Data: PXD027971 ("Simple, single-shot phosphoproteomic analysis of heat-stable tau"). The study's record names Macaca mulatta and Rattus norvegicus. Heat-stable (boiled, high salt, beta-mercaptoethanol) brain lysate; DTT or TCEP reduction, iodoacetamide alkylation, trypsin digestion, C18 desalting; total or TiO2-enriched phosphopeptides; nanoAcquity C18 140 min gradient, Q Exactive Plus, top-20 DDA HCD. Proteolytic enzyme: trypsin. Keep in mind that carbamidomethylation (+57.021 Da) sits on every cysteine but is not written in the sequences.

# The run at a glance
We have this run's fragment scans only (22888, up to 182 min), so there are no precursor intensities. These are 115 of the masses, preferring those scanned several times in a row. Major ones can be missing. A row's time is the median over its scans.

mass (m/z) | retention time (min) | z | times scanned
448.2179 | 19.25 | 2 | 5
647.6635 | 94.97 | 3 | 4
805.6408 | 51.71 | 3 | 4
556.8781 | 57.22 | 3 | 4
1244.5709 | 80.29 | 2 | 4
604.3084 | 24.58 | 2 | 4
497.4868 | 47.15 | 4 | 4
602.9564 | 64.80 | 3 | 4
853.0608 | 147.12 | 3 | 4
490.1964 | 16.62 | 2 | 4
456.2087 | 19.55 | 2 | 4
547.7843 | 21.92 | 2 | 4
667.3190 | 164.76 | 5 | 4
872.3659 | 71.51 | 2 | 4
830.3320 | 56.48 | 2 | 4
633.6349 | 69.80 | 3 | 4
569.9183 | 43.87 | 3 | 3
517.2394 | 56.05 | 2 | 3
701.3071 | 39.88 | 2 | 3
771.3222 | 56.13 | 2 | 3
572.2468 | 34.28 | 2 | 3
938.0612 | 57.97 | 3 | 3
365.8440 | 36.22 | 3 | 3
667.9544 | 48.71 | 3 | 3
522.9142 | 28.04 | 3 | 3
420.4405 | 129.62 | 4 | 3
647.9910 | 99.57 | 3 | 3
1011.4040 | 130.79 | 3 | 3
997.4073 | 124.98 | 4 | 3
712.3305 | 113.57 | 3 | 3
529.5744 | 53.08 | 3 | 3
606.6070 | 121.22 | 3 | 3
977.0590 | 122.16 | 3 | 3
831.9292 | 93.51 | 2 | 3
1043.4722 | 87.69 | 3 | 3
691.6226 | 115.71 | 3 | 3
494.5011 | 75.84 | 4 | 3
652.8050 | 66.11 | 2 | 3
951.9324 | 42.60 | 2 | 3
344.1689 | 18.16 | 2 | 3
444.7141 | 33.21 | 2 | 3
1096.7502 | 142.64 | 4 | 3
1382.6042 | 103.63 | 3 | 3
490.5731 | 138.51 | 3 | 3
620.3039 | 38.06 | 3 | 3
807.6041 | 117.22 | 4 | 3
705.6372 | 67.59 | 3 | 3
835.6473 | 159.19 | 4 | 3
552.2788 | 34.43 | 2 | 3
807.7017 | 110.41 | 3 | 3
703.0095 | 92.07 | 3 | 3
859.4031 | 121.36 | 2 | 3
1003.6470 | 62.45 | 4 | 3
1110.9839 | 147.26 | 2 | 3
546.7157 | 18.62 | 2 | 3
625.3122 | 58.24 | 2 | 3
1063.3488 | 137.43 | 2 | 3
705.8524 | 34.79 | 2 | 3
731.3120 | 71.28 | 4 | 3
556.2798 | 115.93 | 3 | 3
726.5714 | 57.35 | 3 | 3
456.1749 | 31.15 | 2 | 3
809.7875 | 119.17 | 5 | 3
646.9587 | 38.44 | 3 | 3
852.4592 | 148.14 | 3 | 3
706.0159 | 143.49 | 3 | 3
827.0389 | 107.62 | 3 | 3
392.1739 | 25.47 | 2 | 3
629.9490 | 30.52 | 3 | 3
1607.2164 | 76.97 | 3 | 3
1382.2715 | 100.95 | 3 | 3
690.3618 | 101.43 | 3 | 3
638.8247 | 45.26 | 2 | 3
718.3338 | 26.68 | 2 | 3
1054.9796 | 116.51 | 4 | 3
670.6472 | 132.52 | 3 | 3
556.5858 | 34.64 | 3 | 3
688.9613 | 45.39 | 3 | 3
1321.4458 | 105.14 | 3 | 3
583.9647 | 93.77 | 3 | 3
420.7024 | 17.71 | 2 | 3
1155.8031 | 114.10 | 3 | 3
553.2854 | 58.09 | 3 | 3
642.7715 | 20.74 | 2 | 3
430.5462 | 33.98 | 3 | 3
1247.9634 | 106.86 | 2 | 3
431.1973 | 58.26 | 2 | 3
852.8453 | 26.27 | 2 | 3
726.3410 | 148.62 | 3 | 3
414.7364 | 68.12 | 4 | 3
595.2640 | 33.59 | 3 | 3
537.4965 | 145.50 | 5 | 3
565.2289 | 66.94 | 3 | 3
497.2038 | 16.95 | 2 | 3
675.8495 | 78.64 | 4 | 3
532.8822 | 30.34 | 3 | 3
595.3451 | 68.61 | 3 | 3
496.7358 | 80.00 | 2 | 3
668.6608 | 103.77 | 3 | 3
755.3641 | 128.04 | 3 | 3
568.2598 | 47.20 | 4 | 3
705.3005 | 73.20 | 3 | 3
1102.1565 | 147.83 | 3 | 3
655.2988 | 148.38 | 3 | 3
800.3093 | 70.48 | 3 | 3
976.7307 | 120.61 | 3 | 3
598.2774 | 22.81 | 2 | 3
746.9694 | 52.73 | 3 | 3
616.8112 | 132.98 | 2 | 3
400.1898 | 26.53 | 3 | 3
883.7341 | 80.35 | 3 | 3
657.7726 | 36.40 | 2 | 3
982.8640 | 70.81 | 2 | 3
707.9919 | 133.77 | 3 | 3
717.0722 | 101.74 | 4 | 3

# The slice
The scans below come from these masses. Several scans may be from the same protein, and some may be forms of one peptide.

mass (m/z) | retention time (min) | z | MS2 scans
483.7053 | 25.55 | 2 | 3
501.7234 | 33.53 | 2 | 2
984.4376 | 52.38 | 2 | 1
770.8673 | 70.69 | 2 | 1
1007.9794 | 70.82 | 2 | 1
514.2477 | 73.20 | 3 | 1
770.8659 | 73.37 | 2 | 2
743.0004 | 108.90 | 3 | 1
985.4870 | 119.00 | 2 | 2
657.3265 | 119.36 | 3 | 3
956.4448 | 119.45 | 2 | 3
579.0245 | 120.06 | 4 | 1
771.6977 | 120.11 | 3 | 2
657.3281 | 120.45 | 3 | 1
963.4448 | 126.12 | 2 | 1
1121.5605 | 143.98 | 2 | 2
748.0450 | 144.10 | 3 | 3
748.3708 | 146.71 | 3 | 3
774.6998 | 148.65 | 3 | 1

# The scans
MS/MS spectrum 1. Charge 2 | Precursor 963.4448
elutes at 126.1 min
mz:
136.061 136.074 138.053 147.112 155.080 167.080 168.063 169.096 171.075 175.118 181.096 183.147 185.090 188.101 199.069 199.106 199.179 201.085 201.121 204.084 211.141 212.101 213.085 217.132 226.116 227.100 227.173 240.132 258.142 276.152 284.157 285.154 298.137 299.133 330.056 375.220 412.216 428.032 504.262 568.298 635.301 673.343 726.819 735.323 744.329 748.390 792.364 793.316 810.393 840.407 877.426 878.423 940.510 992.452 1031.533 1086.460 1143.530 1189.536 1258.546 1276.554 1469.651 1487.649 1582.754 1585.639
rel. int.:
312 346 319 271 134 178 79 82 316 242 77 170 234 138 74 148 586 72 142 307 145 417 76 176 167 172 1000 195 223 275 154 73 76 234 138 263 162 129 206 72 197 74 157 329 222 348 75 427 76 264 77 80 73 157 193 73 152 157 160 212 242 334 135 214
Best match: ILLPNSS[+79.9663]QDELMEVEK picked at isotope +1 80%; ILLPNS[+79.9663]SQDELMEVEK picked at isotope +1 15%
The site of the modification is ambiguous.
Fragment ions (top candidate): [(147.112, "y1"), (199.179, "a2"), (227.173, "b2"), (258.142, "y2-H2O"), (276.152, "y2"), (299.133, "internal-PNS"), (375.220, "y3"), (412.216, "internal-LPNS"), (504.262, "y4"), (635.301, "y5"), (744.329, "y13-H3PO4^2+"), (748.390, "y6"), (793.316, "y13^2+"), (877.426, "y7"), (878.423, "y7 isotope"), (992.452, "y8"), (1189.536, "y10-H3PO4"), (1276.554, "y11-H3PO4"), (1487.649, "y13-H3PO4"), (1585.639, "y13")]

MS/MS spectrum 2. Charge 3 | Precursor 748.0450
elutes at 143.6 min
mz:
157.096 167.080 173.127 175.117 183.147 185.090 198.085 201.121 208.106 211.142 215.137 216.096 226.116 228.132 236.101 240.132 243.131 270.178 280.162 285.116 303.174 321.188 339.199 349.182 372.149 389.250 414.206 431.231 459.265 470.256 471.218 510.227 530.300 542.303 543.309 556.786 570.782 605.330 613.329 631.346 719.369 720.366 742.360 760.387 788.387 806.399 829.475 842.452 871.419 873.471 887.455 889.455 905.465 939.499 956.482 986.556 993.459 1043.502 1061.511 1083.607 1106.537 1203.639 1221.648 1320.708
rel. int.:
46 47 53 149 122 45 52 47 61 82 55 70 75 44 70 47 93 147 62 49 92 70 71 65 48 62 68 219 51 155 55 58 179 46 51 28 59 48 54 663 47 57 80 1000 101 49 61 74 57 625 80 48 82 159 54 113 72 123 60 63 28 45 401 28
Best match: VGIFSSQSVSS[+79.9663]PLLETVQQR 75%; VGIFSSQSVS[+79.9663]SPLLETVQQR 25%
The site of the modification is ambiguous.
Fragment ions (top candidate): [(157.096, "b2"), (173.127, "internal-TV-CO"), (175.117, "y1"), (183.147, "internal-PL-CO"), (198.085, "internal-SQ-H2O"), (201.121, "internal-TV"), (211.142, "internal-PL"), (215.137, "internal-LE-CO"), (216.096, "internal-SQ"), (228.132, "internal-VQ"), (243.131, "internal-LE"), (270.178, "b3"), (303.174, "y2"), (414.206, "y3-NH3"), (431.231, "y3"), (530.300, "y4"), (542.303, "y9^2+"), (613.329, "y5-H2O"), (631.346, "y5"), (719.369, "b7"), (742.360, "parent-NH3^3+"), (760.387, "y6"), (788.387, "b8-H2O"), (806.399, "b8"), (873.471, "y7"), (887.455, "b9-H2O"), (905.465, "b9"), (986.556, "y8"), (1043.502, "y18^2+"), (1061.511, "b11-H3PO4"), (1083.607, "y9")]

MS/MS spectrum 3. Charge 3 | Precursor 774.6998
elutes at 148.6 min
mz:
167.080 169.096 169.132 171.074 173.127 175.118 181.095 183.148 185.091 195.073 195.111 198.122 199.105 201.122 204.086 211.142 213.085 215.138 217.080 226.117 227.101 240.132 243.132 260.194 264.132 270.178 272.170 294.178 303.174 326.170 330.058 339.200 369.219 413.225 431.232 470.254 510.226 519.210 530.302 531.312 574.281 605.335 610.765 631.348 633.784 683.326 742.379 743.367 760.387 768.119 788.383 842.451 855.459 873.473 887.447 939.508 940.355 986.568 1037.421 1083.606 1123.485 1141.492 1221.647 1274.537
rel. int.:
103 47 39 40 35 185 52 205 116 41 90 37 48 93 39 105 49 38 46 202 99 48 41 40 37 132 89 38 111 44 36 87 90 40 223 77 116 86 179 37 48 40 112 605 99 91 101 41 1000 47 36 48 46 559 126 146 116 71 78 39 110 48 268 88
Best match: VGIFSSQS[+79.9663]VSS[+79.9663]PLLETVQQR 30%; VGIFSSQSVS[+79.9663]S[+79.9663]PLLETVQQR 25%; VGIFSS[+79.9663]QSVSS[+79.9663]PLLETVQQR 10%; VGIFSSQS[+79.9663]VS[+79.9663]SPLLETVQQR 10%
The site of the modification is ambiguous.
Fragment ions (top candidate): [(173.127, "internal-TV-CO"), (175.118, "y1"), (183.148, "internal-PL-CO"), (201.122, "internal-TV"), (211.142, "internal-PL"), (215.138, "internal-LE-CO"), (243.132, "internal-LE"), (270.178, "b3"), (303.174, "y2"), (413.225, "y3-H2O"), (431.232, "y3"), (530.302, "y4"), (631.348, "y5"), (742.379, "y6-H2O"), (743.367, "y6-NH3"), (760.387, "y6"), (788.383, "b8-H3PO4"), (855.459, "y7-H2O"), (873.473, "y7"), (887.447, "b9-H3PO4"), (1083.606, "y9"), (1141.492, "b11-H3PO4")]

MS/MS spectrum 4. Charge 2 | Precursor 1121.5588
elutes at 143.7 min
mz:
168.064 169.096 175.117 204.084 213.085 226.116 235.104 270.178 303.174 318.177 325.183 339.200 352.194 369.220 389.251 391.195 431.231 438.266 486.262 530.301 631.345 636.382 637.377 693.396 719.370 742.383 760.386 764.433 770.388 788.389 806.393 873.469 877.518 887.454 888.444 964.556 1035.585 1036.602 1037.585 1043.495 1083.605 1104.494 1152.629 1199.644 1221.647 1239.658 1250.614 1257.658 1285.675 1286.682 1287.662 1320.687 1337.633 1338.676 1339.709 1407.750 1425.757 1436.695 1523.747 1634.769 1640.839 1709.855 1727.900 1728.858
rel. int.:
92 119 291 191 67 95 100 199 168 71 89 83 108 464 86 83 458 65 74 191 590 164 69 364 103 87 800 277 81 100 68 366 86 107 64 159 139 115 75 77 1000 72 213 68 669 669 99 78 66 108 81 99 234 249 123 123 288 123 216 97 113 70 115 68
Best match: VGIFSSQSVSS[+79.9663]PLLETVQQR 99%
Fragment ions: [(175.117, "y1"), (235.104, "internal-FS"), (270.178, "b3"), (303.174, "y2"), (318.177, "internal-GIF"), (431.231, "y3"), (486.262, "b5-H2O"), (530.301, "y4"), (631.345, "y5"), (719.370, "b7"), (742.383, "y6-H2O"), (760.386, "y6"), (788.389, "b8-H2O"), (806.393, "b8"), (873.469, "y7"), (887.454, "b9-H2O"), (888.444, "b9-NH3"), (1043.495, "y18^2+"), (1083.605, "y9"), (1152.629, "y10-H3PO4"), (1239.658, "y11-H3PO4"), (1250.614, "y10"), (1337.633, "y11"), (1425.757, "y13-H3PO4"), (1436.695, "y12"), (1523.747, "y13"), (1634.769, "y14-NH3"), (1640.839, "y15-H3PO4")]

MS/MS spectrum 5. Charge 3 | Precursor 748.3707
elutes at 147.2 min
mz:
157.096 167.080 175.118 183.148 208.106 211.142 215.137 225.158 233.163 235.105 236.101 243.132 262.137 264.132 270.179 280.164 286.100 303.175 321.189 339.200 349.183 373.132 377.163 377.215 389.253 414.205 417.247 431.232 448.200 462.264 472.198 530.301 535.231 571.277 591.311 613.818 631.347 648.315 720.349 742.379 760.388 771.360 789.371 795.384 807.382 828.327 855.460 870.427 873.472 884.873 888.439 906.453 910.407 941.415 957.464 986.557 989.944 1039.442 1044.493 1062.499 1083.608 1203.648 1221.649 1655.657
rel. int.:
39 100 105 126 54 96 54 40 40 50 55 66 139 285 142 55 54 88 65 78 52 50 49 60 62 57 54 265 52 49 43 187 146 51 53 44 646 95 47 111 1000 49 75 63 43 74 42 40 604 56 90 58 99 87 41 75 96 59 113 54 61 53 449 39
Against scan 4, the neutral mass is about 0.99 Da heavier. The peaks in common include that scan's y1, y2, y3, y4, y5, y6, y7 and y9. Moved by the same mass: that scan's b7 to 720.349.
Best match: VGIFSSQ[+0.9840]S[+79.9663]VSSPLLETVQQR 85%
Fragment ions: [(157.096, "b2"), (175.118, "y1"), (183.148, "internal-PL-CO"), (211.142, "internal-PL"), (215.137, "internal-LE-CO"), (235.105, "internal-FS"), (243.132, "internal-LE"), (270.179, "b3"), (303.175, "y2"), (389.253, "a4"), (414.205, "y3-NH3"), (417.247, "b4"), (431.232, "y3"), (530.301, "y4"), (591.311, "b6"), (631.347, "y5"), (720.349, "b7"), (742.379, "y6-H2O"), (760.388, "y6"), (789.371, "b8-H3PO4"), (855.460, "y7-H2O"), (873.472, "y7"), (888.439, "b9-H3PO4"), (986.557, "y8"), (1062.499, "b11-H3PO4"), (1083.608, "y9")]

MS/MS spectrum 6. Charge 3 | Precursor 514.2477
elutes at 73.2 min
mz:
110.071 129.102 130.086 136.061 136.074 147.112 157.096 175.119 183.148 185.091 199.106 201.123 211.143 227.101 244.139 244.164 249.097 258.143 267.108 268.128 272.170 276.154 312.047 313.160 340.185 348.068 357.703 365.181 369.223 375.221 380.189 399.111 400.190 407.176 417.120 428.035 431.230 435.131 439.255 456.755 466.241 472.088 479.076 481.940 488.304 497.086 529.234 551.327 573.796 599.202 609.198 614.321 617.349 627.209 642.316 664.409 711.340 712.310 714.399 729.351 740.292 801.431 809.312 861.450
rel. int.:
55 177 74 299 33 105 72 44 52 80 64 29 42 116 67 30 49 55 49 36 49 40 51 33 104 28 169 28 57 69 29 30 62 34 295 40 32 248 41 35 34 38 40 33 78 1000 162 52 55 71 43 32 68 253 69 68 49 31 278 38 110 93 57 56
Best match: RSS[+79.9663]SELSPEIVEK 75%; RSSS[+79.9663]ELSPEIVEK 15%; RS[+79.9663]SSELSPEIVEK 5%
The site of the modification is ambiguous.
Fragment ions (top candidate): [(129.102, "y1-H2O"), (130.086, "y1-NH3"), (147.112, "y1"), (244.139, "b2"), (258.143, "y2-H2O"), (276.154, "y2"), (313.160, "b3-H3PO4"), (340.185, "internal-PEI"), (357.703, "y6^2+"), (365.181, "b7-H3PO4^2+"), (375.221, "y3"), (400.190, "b4-H3PO4"), (439.255, "internal-PEIV"), (488.304, "y4"), (529.234, "b5-H3PO4"), (609.198, "b5-H2O"), (617.349, "y5"), (627.209, "b5"), (642.316, "b6-H3PO4"), (714.399, "y6"), (729.351, "b7-H3PO4"), (740.292, "b6"), (801.431, "y7"), (809.312, "b7-H2O")]

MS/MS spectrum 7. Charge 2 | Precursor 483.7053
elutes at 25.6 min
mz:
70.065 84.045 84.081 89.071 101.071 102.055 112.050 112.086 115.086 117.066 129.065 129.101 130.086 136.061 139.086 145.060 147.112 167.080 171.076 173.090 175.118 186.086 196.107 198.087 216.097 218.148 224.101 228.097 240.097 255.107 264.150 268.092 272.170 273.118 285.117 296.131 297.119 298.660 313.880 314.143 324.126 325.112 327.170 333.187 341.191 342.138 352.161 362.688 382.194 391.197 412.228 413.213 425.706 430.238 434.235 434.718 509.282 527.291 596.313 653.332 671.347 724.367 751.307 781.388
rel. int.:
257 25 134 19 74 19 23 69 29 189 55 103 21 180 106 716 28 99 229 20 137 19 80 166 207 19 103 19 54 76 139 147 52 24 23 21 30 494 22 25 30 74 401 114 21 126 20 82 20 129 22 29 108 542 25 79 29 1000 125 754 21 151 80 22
Best match: SGAGS[+79.9663]PPGTR 99%
Fragment ions: [(70.065, "immonium P"), (101.071, "internal-GA-CO"), (112.086, "immonium R-NH3"), (117.066, "a2"), (129.065, "internal-GA"), (145.060, "b2"), (175.118, "y1"), (186.086, "internal-GAG"), (198.087, "b3-H2O"), (216.097, "b3"), (255.107, "b4-H2O"), (264.150, "y5^2+"), (273.118, "b4"), (298.660, "y6-H3PO4^2+"), (327.170, "y7-H3PO4^2+"), (333.187, "y3"), (342.138, "b5-H3PO4"), (362.688, "y8-H3PO4^2+"), (391.197, "y9-H3PO4^2+"), (412.228, "y4-H2O"), (413.213, "y4-NH3"), (430.238, "y4"), (434.718, "parent-H3PO4^2+"), (509.282, "y5-H2O"), (527.291, "y5"), (596.313, "y6-H3PO4"), (653.332, "y7-H3PO4"), (724.367, "y8-H3PO4"), (751.307, "y7"), (781.388, "y9-H3PO4")]

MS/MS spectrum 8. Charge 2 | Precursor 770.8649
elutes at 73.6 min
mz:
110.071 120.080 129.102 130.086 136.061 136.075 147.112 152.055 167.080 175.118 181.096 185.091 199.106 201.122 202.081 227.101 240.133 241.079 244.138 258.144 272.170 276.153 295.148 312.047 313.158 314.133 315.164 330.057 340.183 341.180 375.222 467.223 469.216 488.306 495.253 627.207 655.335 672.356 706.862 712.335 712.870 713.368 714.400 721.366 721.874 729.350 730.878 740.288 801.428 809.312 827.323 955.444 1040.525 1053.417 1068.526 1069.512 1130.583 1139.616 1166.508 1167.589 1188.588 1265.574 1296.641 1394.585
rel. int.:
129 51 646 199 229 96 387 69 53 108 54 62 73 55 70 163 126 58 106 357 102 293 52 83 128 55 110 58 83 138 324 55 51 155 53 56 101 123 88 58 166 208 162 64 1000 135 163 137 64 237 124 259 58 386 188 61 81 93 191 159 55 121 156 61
Best match: RSS[+79.9663]SELSPEIVEK 90%; RS[+79.9663]SSELSPEIVEK 5%
The site of the modification is ambiguous.
Fragment ions (top candidate): [(129.102, "y1-H2O"), (130.086, "y1-NH3"), (147.112, "y1"), (167.080, "internal-SP-H2O"), (185.091, "internal-SP"), (199.106, "internal-PE-CO"), (201.122, "internal-LS"), (227.101, "internal-PE"), (244.138, "b2"), (258.144, "y2-H2O"), (276.153, "y2"), (313.158, "b3-H3PO4"), (314.133, "internal-SPE"), (340.183, "internal-PEI"), (375.222, "y3"), (488.306, "y4"), (627.207, "b5"), (714.400, "y6"), (721.874, "parent-H3PO4^2+"), (729.350, "b7-H3PO4"), (740.288, "b6"), (801.428, "y7"), (809.312, "b7-H2O"), (827.323, "b7"), (955.444, "b9-H3PO4"), (1053.417, "b9"), (1068.526, "b10-H3PO4"), (1130.583, "y10"), (1166.508, "b10"), (1167.589, "b11-H3PO4"), (1265.574, "b11"), (1296.641, "b12-H3PO4")]

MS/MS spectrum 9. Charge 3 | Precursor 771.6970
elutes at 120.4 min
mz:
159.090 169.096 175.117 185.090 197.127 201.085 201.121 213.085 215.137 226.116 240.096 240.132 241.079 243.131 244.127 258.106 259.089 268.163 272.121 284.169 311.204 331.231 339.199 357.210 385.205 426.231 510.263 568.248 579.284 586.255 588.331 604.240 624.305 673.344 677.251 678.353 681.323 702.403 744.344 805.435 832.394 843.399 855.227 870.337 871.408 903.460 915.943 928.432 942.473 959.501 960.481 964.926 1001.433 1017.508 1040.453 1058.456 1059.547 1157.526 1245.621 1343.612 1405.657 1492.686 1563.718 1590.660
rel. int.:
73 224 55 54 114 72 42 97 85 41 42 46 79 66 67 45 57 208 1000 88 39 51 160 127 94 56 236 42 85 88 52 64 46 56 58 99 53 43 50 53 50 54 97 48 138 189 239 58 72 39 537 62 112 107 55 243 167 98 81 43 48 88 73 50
Best match: AAEIPAVASCWVGPQVS[+79.9663]PEHK 99%
Fragment ions: [(159.090, "immonium W"), (169.096, "internal-PA"), (201.085, "internal-AE"), (215.137, "internal-EI-CO"), (226.116, "internal-PQ"), (243.131, "internal-EI"), (244.127, "a3"), (268.163, "internal-PAV"), (272.121, "b3"), (284.169, "y2"), (339.199, "internal-PAVA"), (357.210, "a4"), (385.205, "b4"), (426.231, "internal-PAVAS"), (510.263, "y4"), (579.284, "y5-H3PO4"), (586.255, "internal-PAVASC"), (678.353, "y6-H3PO4"), (903.460, "y8-H3PO4"), (915.943, "y17-H3PO4^2+"), (960.481, "y9-H3PO4"), (964.926, "y17^2+"), (1001.433, "y8"), (1040.453, "y9-H2O"), (1058.456, "y9"), (1059.547, "y10-H3PO4"), (1157.526, "y10"), (1245.621, "y11-H3PO4"), (1343.612, "y11"), (1405.657, "y12-H3PO4"), (1492.686, "y13-H3PO4"), (1563.718, "y14-H3PO4"), (1590.660, "y13")]

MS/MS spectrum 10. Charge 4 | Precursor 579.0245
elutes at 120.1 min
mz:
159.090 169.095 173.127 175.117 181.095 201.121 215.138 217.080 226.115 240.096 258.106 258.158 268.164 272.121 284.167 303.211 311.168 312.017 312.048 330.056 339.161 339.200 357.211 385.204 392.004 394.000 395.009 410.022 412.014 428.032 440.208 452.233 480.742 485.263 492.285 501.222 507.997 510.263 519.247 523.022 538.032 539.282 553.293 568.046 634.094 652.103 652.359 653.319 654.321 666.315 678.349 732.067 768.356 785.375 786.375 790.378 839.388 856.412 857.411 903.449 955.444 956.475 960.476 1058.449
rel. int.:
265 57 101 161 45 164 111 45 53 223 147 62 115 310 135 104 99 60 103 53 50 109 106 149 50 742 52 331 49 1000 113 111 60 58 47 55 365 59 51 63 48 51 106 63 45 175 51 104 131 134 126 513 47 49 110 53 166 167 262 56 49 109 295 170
The same neutral mass as scan 9, in a different charge state and at about the same time. The peaks in common include that scan's b3, b4, y2, y4 and y9.
Best match: AAEIPAVASCWVGPQVS[+79.9663]PEHK 90%
Fragment ions: [(159.090, "immonium W"), (268.164, "internal-PAV"), (272.121, "b3"), (284.167, "y2"), (339.200, "internal-PAVA"), (357.211, "a4"), (385.204, "b4"), (452.233, "y8-H3PO4^2+"), (480.742, "y9-H3PO4^2+"), (501.222, "y8^2+"), (510.263, "y4"), (553.293, "b6"), (652.359, "b7"), (678.349, "y6-H3PO4"), (960.476, "y9-H3PO4"), (1058.449, "y9")]

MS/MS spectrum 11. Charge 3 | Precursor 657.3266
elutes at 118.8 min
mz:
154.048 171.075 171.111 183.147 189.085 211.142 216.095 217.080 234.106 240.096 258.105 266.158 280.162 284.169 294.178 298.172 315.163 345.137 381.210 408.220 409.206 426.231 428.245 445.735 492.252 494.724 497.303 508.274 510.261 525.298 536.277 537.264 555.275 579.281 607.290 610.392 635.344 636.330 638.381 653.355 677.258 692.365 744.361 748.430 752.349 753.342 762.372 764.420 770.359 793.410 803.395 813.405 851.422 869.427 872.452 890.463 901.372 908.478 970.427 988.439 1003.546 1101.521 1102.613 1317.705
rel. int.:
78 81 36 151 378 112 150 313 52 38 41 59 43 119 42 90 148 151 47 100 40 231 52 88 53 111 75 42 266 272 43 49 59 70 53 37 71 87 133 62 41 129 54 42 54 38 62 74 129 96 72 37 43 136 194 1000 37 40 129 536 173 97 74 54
Best match: SEQPLSQVLPTLS[+79.9663]PEHK 99%
Fragment ions: [(183.147, "internal-PL-CO"), (189.085, "a2"), (211.142, "internal-PL"), (216.095, "internal-SQ"), (217.080, "b2"), (240.096, "internal-EQ-H2O"), (258.105, "internal-EQ"), (266.158, "y2-H2O"), (280.162, "internal-PLS-H2O"), (284.169, "y2"), (298.172, "internal-PLS"), (315.163, "internal-SQV"), (345.137, "b3"), (426.231, "internal-QPLS"), (428.245, "internal-LSQV"), (445.735, "y8-H3PO4^2+"), (492.252, "y4-H2O"), (494.724, "y8^2+"), (510.261, "y4"), (525.298, "internal-PLSQV"), (537.264, "b5-H2O"), (555.275, "b5"), (579.281, "y5-H3PO4"), (638.381, "internal-PLSQVL"), (677.258, "y5"), (692.365, "y6-H3PO4"), (752.349, "b7-H2O"), (764.420, "y14-H3PO4^2+"), (770.359, "b7"), (793.410, "y7-H3PO4"), (813.405, "y14^2+"), (851.422, "b8-H2O"), (869.427, "b8"), (890.463, "y8-H3PO4"), (970.427, "y8-H2O"), (988.439, "y8"), (1003.546, "y9-H3PO4"), (1101.521, "y9"), (1102.613, "y10-H3PO4"), (1317.705, "y12-H3PO4")]

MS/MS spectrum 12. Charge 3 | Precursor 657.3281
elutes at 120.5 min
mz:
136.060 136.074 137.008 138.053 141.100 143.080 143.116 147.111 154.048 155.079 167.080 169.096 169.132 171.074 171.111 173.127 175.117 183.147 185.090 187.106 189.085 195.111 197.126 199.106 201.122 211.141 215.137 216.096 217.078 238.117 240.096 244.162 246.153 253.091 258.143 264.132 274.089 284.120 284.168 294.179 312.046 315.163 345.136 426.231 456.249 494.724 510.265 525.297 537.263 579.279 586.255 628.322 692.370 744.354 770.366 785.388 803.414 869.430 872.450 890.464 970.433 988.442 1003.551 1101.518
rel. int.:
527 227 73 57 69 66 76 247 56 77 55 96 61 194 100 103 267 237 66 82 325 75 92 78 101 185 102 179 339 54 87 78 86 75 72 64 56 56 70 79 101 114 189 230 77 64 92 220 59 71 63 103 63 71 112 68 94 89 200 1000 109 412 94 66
The same precursor as scan 11, but 2 min later. Shared peaks include scan 11's b3, b7, b8, y2, y4, y8, y8^2+ and y9.
Best match: SEQPLSQVLPTLS[+79.9663]PEHK 99%
Fragment ions: [(147.111, "y1"), (189.085, "a2"), (217.078, "b2"), (284.168, "y2"), (315.163, "internal-SQV"), (345.136, "b3"), (426.231, "internal-QPLS"), (494.724, "y8^2+"), (510.265, "y4"), (525.297, "internal-PLSQV"), (537.263, "b5-H2O"), (579.279, "y5-H3PO4"), (692.370, "y6-H3PO4"), (770.366, "b7"), (869.430, "b8"), (890.464, "y8-H3PO4"), (970.433, "y8-H2O"), (988.442, "y8"), (1003.551, "y9-H3PO4"), (1101.518, "y9")]

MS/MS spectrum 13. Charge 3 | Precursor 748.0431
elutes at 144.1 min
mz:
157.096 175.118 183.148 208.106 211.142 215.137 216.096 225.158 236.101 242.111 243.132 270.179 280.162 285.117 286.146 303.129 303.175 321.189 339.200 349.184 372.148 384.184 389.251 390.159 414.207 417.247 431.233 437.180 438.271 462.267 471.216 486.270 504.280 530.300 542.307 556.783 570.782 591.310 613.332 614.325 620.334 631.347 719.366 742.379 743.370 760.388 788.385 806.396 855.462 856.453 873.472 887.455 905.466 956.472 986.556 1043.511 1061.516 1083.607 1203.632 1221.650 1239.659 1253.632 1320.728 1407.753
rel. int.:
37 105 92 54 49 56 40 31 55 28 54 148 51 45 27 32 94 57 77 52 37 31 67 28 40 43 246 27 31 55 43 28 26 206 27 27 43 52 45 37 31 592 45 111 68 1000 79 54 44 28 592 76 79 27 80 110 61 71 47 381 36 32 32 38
The same neutral mass as scan 4, in a different charge state and at about the same time. Shared peaks include scan 4's y2, y3, y4, y5, y6, y7, y9 and y18^2+.
Best match: VGIFSSQSVSS[+79.9663]PLLETVQQR 70%; VGIFSSQSVS[+79.9663]SPLLETVQQR 30%
The site of the modification is ambiguous.
Fragment ions (top candidate): [(157.096, "b2"), (175.118, "y1"), (183.148, "internal-PL-CO"), (211.142, "internal-PL"), (215.137, "internal-LE-CO"), (216.096, "internal-SQ"), (243.132, "internal-LE"), (270.179, "b3"), (285.117, "internal-SSQ-H2O"), (286.146, "y2-NH3"), (303.129, "internal-SSQ"), (303.175, "y2"), (389.251, "a4"), (390.159, "internal-SSQS"), (414.207, "y3-NH3"), (417.247, "b4"), (431.233, "y3"), (486.270, "b5-H2O"), (504.280, "b5"), (530.300, "y4"), (542.307, "y9^2+"), (591.310, "b6"), (613.332, "y5-H2O"), (614.325, "y5-NH3"), (620.334, "y11-H3PO4^2+"), (631.347, "y5"), (719.366, "b7"), (742.379, "y6-H2O"), (743.370, "y6-NH3"), (760.388, "y6"), (788.385, "b8-H2O"), (806.396, "b8"), (855.462, "y7-H2O"), (856.453, "y7-NH3"), (873.472, "y7"), (887.455, "b9-H2O"), (905.466, "b9"), (986.556, "y8"), (1043.511, "y18^2+"), (1061.516, "b11-H3PO4"), (1083.607, "y9"), (1239.659, "y11-H3PO4")]

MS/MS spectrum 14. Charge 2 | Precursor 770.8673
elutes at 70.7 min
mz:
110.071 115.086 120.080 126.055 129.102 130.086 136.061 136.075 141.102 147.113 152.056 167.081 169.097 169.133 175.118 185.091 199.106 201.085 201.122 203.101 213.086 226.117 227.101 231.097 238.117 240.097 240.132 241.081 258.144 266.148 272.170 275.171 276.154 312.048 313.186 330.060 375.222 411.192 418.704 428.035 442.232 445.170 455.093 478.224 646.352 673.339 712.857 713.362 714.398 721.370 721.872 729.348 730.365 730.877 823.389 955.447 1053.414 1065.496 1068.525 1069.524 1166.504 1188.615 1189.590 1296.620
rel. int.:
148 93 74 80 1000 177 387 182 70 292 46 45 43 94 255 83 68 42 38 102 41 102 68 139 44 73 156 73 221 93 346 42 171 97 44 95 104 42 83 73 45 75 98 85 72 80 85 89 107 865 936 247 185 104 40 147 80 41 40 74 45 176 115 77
Same precursor as scan 8, but 3 min earlier. A modification may sit on another residue here, which would move the fragments between the two sites. Recurring here: that scan's b9, b10, y1, y2, y3 and y6.
Best match: RSSSELS[+79.9663]PEIVEK 55%; RSSS[+79.9663]ELSPEIVEK 15%; RSS[+79.9663]SELSPEIVEK 10%; RS[+79.9663]SSELSPEIVEK 10%
The site of the modification is ambiguous.
Fragment ions (top candidate): [(129.102, "y1-H2O"), (130.086, "y1-NH3"), (147.113, "y1"), (258.144, "y2-H2O"), (276.154, "y2"), (375.222, "y3"), (478.224, "b9-H3PO4^2+"), (714.398, "y6"), (721.872, "parent-H3PO4^2+"), (729.348, "b7-H3PO4"), (955.447, "b9-H3PO4"), (1053.414, "b9"), (1068.525, "b10-H3PO4"), (1166.504, "b10")]

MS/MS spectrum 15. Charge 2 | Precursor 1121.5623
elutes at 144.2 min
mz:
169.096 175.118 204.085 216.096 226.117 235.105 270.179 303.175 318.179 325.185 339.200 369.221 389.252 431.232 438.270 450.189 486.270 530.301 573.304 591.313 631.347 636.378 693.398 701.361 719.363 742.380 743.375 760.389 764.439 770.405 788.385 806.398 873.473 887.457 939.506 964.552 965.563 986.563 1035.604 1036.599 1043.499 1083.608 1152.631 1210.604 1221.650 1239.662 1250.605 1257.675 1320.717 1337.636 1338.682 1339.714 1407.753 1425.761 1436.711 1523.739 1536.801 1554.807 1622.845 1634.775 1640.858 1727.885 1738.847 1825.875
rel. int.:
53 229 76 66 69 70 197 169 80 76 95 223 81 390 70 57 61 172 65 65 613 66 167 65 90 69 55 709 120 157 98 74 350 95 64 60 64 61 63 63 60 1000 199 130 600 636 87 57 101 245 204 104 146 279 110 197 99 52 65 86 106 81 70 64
Same precursor as scan 4. The peaks in common include that scan's y6, y7, y9, y10, y11, y12, y13 and y18^2+.
Best match: VGIFSSQSVSS[+79.9663]PLLETVQQR 99%
Fragment ions: [(175.118, "y1"), (216.096, "internal-SQ"), (235.105, "internal-FS"), (270.179, "b3"), (303.175, "y2"), (318.179, "internal-GIF"), (431.232, "y3"), (486.270, "b5-H2O"), (530.301, "y4"), (573.304, "b6-H2O"), (591.313, "b6"), (631.347, "y5"), (701.361, "b7-H2O"), (719.363, "b7"), (742.380, "y6-H2O"), (760.389, "y6"), (788.385, "b8-H2O"), (806.398, "b8"), (873.473, "y7"), (887.457, "b9-H2O"), (986.563, "y8"), (1043.499, "y18^2+"), (1083.608, "y9"), (1152.631, "y10-H3PO4"), (1239.662, "y11-H3PO4"), (1250.605, "y10"), (1337.636, "y11"), (1425.761, "y13-H3PO4"), (1436.711, "y12"), (1523.739, "y13"), (1634.775, "y14-NH3"), (1640.858, "y15-H3PO4"), (1727.885, "y16-H3PO4")]

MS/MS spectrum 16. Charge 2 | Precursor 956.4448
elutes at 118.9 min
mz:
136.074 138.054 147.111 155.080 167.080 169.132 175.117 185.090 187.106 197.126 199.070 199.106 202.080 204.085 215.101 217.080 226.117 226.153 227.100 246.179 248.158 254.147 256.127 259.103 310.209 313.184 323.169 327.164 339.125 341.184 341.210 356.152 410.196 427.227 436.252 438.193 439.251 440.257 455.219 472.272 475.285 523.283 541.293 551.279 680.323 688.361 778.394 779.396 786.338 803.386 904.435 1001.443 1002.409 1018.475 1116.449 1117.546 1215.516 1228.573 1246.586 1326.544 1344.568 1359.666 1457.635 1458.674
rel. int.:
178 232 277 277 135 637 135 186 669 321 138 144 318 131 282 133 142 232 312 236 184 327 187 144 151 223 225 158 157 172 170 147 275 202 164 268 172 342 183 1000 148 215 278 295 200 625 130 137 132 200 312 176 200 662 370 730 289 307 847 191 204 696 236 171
Best match: NSGPVLEVNTDFS[+79.9663]PEVK 99%
Fragment ions: [(147.111, "y1"), (155.080, "internal-GP"), (169.132, "internal-PV-CO"), (197.126, "internal-PV"), (199.070, "internal-TD-H2O"), (199.106, "internal-PE-CO"), (202.080, "b2"), (217.080, "internal-TD"), (227.100, "internal-PE"), (246.179, "y2"), (254.147, "internal-GPV"), (259.103, "b3"), (310.209, "internal-PVL"), (339.125, "b4-NH3"), (356.152, "b4"), (427.227, "a5"), (438.193, "b5-NH3"), (439.251, "internal-PVLE"), (455.219, "b5"), (472.272, "y4"), (541.293, "y5-H3PO4"), (551.279, "b6-NH3"), (680.323, "b7-NH3"), (688.361, "y6-H3PO4"), (778.394, "b8-H2O"), (779.396, "b8-NH3"), (786.338, "y6"), (803.386, "y7-H3PO4"), (904.435, "y8-H3PO4"), (1002.409, "y8"), (1018.475, "y9-H3PO4"), (1116.449, "y9"), (1117.546, "y10-H3PO4"), (1215.516, "y10"), (1246.586, "y11-H3PO4"), (1326.544, "y11-H2O"), (1344.568, "y11"), (1359.666, "y12-H3PO4"), (1457.635, "y12")]

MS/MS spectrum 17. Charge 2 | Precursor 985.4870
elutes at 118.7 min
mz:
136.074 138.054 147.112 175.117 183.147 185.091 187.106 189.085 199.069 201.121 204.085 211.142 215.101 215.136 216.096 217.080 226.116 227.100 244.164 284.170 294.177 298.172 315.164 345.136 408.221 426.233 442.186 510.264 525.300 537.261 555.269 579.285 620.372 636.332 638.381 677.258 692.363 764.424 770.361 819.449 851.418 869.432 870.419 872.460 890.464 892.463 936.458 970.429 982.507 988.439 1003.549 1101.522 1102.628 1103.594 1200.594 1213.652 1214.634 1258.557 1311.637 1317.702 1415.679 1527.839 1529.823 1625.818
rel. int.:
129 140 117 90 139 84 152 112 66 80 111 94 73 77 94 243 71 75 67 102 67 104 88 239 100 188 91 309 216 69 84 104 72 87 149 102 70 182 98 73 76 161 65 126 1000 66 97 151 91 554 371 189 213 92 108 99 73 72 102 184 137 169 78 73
Same neutral mass as scan 11, at another charge and at about the same time. Recurring here: that scan's b5, b7, b8, y2, y4, y5, y8 and y9.
Best match: SEQPLSQVLPTLS[+79.9663]PEHK 99%
Fragment ions: [(147.112, "y1"), (183.147, "internal-PL-CO"), (189.085, "a2"), (199.069, "b2-H2O"), (201.121, "internal-LS"), (211.142, "internal-PL"), (215.136, "internal-TL"), (216.096, "internal-SQ"), (217.080, "b2"), (226.116, "internal-QP"), (227.100, "internal-PE"), (284.170, "y2"), (298.172, "internal-PLS"), (315.164, "internal-SQV"), (345.136, "b3"), (426.233, "internal-QPLS"), (442.186, "b4"), (510.264, "y4"), (525.300, "internal-PLSQV"), (537.261, "b5-H2O"), (555.269, "b5"), (579.285, "y5-H3PO4"), (638.381, "internal-PLSQVL"), (677.258, "y5"), (692.363, "y6-H3PO4"), (764.424, "y14-H3PO4^2+"), (770.361, "b7"), (851.418, "b8-H2O"), (869.432, "b8"), (890.464, "y8-H3PO4"), (970.429, "y8-H2O"), (982.507, "b9"), (988.439, "y8"), (1003.549, "y9-H3PO4"), (1101.522, "y9"), (1102.628, "y10-H3PO4"), (1200.594, "y10"), (1311.637, "y11-NH3"), (1317.702, "y12-H3PO4"), (1415.679, "y12"), (1527.839, "y14-H3PO4"), (1625.818, "y14")]

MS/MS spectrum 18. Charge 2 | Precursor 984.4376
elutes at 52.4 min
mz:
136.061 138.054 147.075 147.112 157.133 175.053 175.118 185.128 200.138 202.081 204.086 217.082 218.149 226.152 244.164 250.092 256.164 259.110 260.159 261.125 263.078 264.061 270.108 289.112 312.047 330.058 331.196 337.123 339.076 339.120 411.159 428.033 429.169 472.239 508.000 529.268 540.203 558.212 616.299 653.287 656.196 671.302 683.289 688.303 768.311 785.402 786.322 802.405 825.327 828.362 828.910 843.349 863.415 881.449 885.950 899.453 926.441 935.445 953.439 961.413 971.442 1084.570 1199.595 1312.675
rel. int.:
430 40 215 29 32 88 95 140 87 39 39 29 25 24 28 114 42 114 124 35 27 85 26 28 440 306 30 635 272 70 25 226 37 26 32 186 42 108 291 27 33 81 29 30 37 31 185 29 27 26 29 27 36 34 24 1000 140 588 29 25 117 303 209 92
Best match: S[+79.9663]GSSQELDGKPSVSPQER 75%; SGS[+79.9663]SQELDGKPSVSPQER 20%
The site of the modification is ambiguous.
Fragment ions (top candidate): [(175.118, "y1"), (226.152, "internal-KP"), (429.169, "b5-H3PO4"), (529.268, "y4"), (558.212, "b6-H3PO4"), (616.299, "y5"), (656.196, "b6"), (671.302, "b7-H3PO4"), (785.402, "y14^2+"), (786.322, "b8-H3PO4"), (802.405, "y7"), (828.910, "y15^2+"), (843.349, "b9-H3PO4"), (863.415, "y16-H2O^2+"), (881.449, "y8-H2O"), (899.453, "y8"), (935.445, "parent-H3PO4^2+"), (971.442, "b10-H3PO4"), (1084.570, "y10"), (1199.595, "y11"), (1312.675, "y12")]

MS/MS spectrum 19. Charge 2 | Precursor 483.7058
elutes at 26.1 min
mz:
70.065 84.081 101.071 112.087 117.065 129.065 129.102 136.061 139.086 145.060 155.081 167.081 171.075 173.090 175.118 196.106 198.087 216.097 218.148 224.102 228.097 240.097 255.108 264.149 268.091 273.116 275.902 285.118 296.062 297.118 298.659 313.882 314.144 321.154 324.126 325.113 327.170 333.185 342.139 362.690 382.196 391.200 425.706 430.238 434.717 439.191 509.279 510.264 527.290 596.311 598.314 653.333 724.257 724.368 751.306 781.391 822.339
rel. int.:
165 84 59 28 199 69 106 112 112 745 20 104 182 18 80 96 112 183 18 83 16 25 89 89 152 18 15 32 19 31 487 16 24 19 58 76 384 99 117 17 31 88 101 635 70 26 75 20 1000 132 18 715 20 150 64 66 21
The same precursor as scan 7. Recurring here: scan 7's b3, b4, y1, y3, y4, y5, y5^2+ and y7.
Best match: SGAGS[+79.9663]PPGTR 99%
Fragment ions: [(70.065, "immonium P"), (101.071, "internal-GA-CO"), (112.087, "immonium R-NH3"), (117.065, "a2"), (129.065, "internal-GA"), (145.060, "b2"), (155.081, "internal-PG"), (175.118, "y1"), (198.087, "b3-H2O"), (216.097, "b3"), (255.108, "b4-H2O"), (264.149, "y5^2+"), (273.116, "b4"), (296.062, "internal-AGS[+79.9663]"), (298.659, "y6-H3PO4^2+"), (327.170, "y7-H3PO4^2+"), (333.185, "y3"), (342.139, "b5-H3PO4"), (362.690, "y8-H3PO4^2+"), (391.200, "y9-H3PO4^2+"), (430.238, "y4"), (434.717, "parent-H3PO4^2+"), (439.191, "b6-H3PO4"), (509.279, "y5-H2O"), (510.264, "y5-NH3"), (527.290, "y5"), (596.311, "y6-H3PO4"), (653.333, "y7-H3PO4"), (724.368, "y8-H3PO4"), (751.306, "y7"), (781.391, "y9-H3PO4"), (822.339, "y8")]

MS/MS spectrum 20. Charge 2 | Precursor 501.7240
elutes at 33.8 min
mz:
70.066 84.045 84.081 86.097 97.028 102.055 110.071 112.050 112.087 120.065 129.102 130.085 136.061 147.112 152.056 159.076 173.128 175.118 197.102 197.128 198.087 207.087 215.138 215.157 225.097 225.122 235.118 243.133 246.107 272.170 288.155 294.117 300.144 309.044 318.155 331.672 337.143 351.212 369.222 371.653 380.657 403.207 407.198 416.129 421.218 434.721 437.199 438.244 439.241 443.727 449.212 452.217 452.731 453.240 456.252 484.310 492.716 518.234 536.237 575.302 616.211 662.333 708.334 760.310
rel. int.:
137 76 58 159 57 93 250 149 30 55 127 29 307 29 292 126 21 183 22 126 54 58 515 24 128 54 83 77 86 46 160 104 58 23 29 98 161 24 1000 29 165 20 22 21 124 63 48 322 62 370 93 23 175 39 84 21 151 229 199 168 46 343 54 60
Best match: ELSHS[+79.9663]PPR 99%
Fragment ions: [(70.066, "immonium P"), (84.045, "immonium E-H2O"), (86.097, "immonium L/I"), (102.055, "a1"), (110.071, "immonium H"), (112.087, "immonium R-NH3"), (175.118, "y1"), (197.102, "internal-SH-CO"), (207.087, "internal-SH-H2O"), (215.138, "a2"), (225.097, "internal-SH"), (225.122, "b2-H2O"), (243.133, "b2"), (272.170, "y2"), (288.155, "y5-H3PO4^2+"), (331.672, "y6-H3PO4^2+"), (337.143, "y5^2+"), (351.212, "y3-H2O"), (369.222, "y3"), (371.653, "y6-H2O^2+"), (380.657, "y6^2+"), (437.199, "y7^2+"), (438.244, "y4-H3PO4"), (449.212, "b4-H2O"), (452.731, "parent-H3PO4^2+"), (492.716, "parent-H2O^2+"), (575.302, "y5-H3PO4"), (616.211, "b5-H2O"), (662.333, "y6-H3PO4"), (760.310, "y6")]

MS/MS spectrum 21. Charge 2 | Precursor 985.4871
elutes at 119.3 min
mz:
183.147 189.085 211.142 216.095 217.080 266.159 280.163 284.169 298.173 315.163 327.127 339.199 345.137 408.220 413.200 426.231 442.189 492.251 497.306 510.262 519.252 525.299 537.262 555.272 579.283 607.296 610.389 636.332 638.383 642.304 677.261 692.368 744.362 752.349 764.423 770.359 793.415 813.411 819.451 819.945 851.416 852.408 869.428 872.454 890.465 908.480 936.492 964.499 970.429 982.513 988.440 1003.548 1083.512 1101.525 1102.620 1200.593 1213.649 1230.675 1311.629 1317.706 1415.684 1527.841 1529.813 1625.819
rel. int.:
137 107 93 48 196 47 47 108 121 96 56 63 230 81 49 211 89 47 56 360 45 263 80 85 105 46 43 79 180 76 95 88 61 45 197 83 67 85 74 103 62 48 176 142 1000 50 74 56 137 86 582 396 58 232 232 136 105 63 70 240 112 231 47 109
Same precursor as scan 17. The peaks in common include scan 17's y2, y4, y5, y8, y9, y10, y12 and y14.
Best match: SEQPLSQVLPTLS[+79.9663]PEHK 99%
Fragment ions: [(183.147, "internal-PL-CO"), (189.085, "a2"), (211.142, "internal-PL"), (216.095, "internal-SQ"), (217.080, "b2"), (266.159, "y2-H2O"), (280.163, "internal-PLS-H2O"), (284.169, "y2"), (298.173, "internal-PLS"), (315.163, "internal-SQV"), (327.127, "b3-H2O"), (339.199, "internal-QPL"), (345.137, "b3"), (426.231, "internal-QPLS"), (442.189, "b4"), (492.251, "y4-H2O"), (510.262, "y4"), (525.299, "internal-PLSQV"), (537.262, "b5-H2O"), (555.272, "b5"), (579.283, "y5-H3PO4"), (638.383, "internal-PLSQVL"), (642.304, "b6"), (677.261, "y5"), (692.368, "y6-H3PO4"), (752.349, "b7-H2O"), (764.423, "y14-H3PO4^2+"), (770.359, "b7"), (793.415, "y7-H3PO4"), (813.411, "y14^2+"), (851.416, "b8-H2O"), (852.408, "b8-NH3"), (869.428, "b8"), (890.465, "y8-H3PO4"), (936.492, "parent-H3PO4^2+"), (964.499, "b9-H2O"), (970.429, "y8-H2O"), (982.513, "b9"), (988.440, "y8"), (1003.548, "y9-H3PO4"), (1083.512, "y9-H2O"), (1101.525, "y9"), (1102.620, "y10-H3PO4"), (1200.593, "y10"), (1230.675, "y11-H3PO4"), (1311.629, "y11-NH3"), (1317.706, "y12-H3PO4"), (1415.684, "y12"), (1527.841, "y14-H3PO4"), (1625.819, "y14")]

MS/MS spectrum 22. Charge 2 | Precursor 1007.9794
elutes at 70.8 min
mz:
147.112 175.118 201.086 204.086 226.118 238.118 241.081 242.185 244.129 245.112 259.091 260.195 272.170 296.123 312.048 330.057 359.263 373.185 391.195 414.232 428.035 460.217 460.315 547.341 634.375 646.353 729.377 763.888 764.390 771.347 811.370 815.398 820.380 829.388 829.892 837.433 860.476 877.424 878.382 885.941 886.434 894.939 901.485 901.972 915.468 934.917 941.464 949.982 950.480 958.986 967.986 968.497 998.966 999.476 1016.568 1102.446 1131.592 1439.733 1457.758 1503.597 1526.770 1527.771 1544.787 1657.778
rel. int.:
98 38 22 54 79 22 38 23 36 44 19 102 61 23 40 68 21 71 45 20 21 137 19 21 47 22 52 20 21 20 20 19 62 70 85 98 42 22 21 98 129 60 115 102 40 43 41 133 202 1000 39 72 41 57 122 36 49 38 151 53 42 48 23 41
Best match: DKFS[+79.9663]PTQDRPESSTVLK 99%
Fragment ions: [(147.112, "y1"), (226.118, "b2-H2O"), (242.185, "y2-H2O"), (244.129, "b2"), (260.195, "y2"), (359.263, "y3"), (373.185, "b3-H2O"), (391.195, "b3"), (460.217, "b4-H3PO4"), (460.315, "y4"), (547.341, "y5"), (634.375, "y6"), (729.377, "y13^2+"), (763.888, "y14-H3PO4^2+"), (764.390, "y14-H3PO4^2+ isotope"), (829.388, "b15-H3PO4^2+"), (829.892, "b15-H3PO4^2+ isotope"), (837.433, "y15-H3PO4^2+"), (860.476, "y8"), (877.424, "y15-H2O^2+"), (878.382, "b15^2+"), (885.941, "b16-H3PO4^2+"), (901.485, "y16-H3PO4^2+"), (934.917, "b16^2+"), (941.464, "y16-H2O^2+"), (950.480, "y16^2+"), (958.986, "parent-H3PO4^2+"), (998.966, "parent-H2O^2+"), (999.476, "parent-NH3^2+"), (1016.568, "y9"), (1131.592, "y10"), (1439.733, "y13-H2O"), (1457.758, "y13"), (1526.770, "y14-H3PO4"), (1527.771, "y14-H3PO4 isotope"), (1657.778, "b15-H3PO4")]

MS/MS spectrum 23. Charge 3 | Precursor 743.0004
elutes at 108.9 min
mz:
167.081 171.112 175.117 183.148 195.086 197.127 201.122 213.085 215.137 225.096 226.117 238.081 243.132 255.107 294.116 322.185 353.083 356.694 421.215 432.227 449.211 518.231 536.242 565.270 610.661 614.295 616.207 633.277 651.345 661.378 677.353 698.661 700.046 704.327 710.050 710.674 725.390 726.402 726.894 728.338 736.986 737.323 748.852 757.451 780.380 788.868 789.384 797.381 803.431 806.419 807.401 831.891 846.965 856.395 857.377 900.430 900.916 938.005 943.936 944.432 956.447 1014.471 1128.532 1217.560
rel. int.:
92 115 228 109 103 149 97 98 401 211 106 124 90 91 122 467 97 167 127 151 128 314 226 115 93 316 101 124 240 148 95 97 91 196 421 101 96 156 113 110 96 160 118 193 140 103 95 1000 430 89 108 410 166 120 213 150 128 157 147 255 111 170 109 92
Best match: ELSHS[+79.9663]PPRDNSFESLEFR 99%
Fragment ions: [(175.117, "y1"), (201.122, "internal-LS"), (215.137, "a2"), (225.096, "internal-SH"), (226.117, "y3^2+"), (243.132, "b2"), (322.185, "y2"), (449.211, "b4-H2O"), (536.242, "b5-H3PO4"), (616.207, "b5-H2O"), (633.277, "y15^3+"), (651.345, "y5"), (736.986, "parent-H2O^3+"), (737.323, "parent-NH3^3+"), (748.852, "y12^2+"), (780.380, "y6"), (788.868, "y13-NH3^2+"), (797.381, "y13^2+"), (831.891, "y14-H3PO4^2+"), (900.430, "y15-H3PO4^2+"), (943.936, "y16-H3PO4^2+"), (944.432, "y16-H3PO4^2+ isotope"), (1014.471, "y8"), (1128.532, "y9")]

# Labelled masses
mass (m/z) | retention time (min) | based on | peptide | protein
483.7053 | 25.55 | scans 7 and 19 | SGAGS[+79.9663]PPGTR | Srrm2
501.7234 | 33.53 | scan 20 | ELSHS[+79.9663]PPR | Srrm2
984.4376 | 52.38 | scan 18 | S[+79.9663]GSSQELDGKPSVSPQER (site uncertain) | Srrm2
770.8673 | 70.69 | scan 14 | RSSSELS[+79.9663]PEIVEK (site uncertain) | Srrm2
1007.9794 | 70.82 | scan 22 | DKFS[+79.9663]PTQDRPESSTVLK | Srrm2
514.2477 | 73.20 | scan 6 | RSS[+79.9663]SELSPEIVEK (site uncertain) | Srrm2
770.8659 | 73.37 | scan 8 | RSS[+79.9663]SELSPEIVEK (site uncertain) | Srrm2
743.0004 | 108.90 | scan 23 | ELSHS[+79.9663]PPRDNSFESLEFR | Srrm2
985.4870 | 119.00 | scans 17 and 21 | SEQPLSQVLPTLS[+79.9663]PEHK | Srrm2
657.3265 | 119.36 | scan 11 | SEQPLSQVLPTLS[+79.9663]PEHK | Srrm2
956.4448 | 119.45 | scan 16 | NSGPVLEVNTDFS[+79.9663]PEVK | Srrm2
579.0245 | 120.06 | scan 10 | AAEIPAVASCWVGPQVS[+79.9663]PEHK | Srrm2
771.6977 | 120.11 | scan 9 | AAEIPAVASCWVGPQVS[+79.9663]PEHK | Srrm2
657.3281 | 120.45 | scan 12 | SEQPLSQVLPTLS[+79.9663]PEHK | Srrm2
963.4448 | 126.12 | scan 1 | ILLPNSS[+79.9663]QDELMEVEK picked at isotope +1 (site uncertain) | Srrm2
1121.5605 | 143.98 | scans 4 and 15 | VGIFSSQSVSS[+79.9663]PLLETVQQR | Srrm2
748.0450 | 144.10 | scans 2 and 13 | VGIFSSQSVSS[+79.9663]PLLETVQQR (site uncertain) | Srrm2
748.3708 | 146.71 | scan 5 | VGIFSSQ[+0.9840]S[+79.9663]VSSPLLETVQQR | Srrm2
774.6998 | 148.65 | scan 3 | VGIFSSQS[+79.9663]VSS[+79.9663]PLLETVQQR (only a guess) | Srrm2, if the peptide is right

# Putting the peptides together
- Scans 1, 2, 4, 5, 6, 7, 8, 9, 10, 11, 12, 13, 14, 15, 16, 17, 18, 19, 20, 21, 22 and 23: 11 peptides of Serine/arginine repetitive matrix 2 (Srrm2, A0A8I6A2Y2, Rattus norvegicus). These scans cover residues 1150-1166, 1177-1186, 1190-1222, 1255-1310, 1339-1371 and 1498-1515 of its 2707 residues. Scan 3 may belong here too.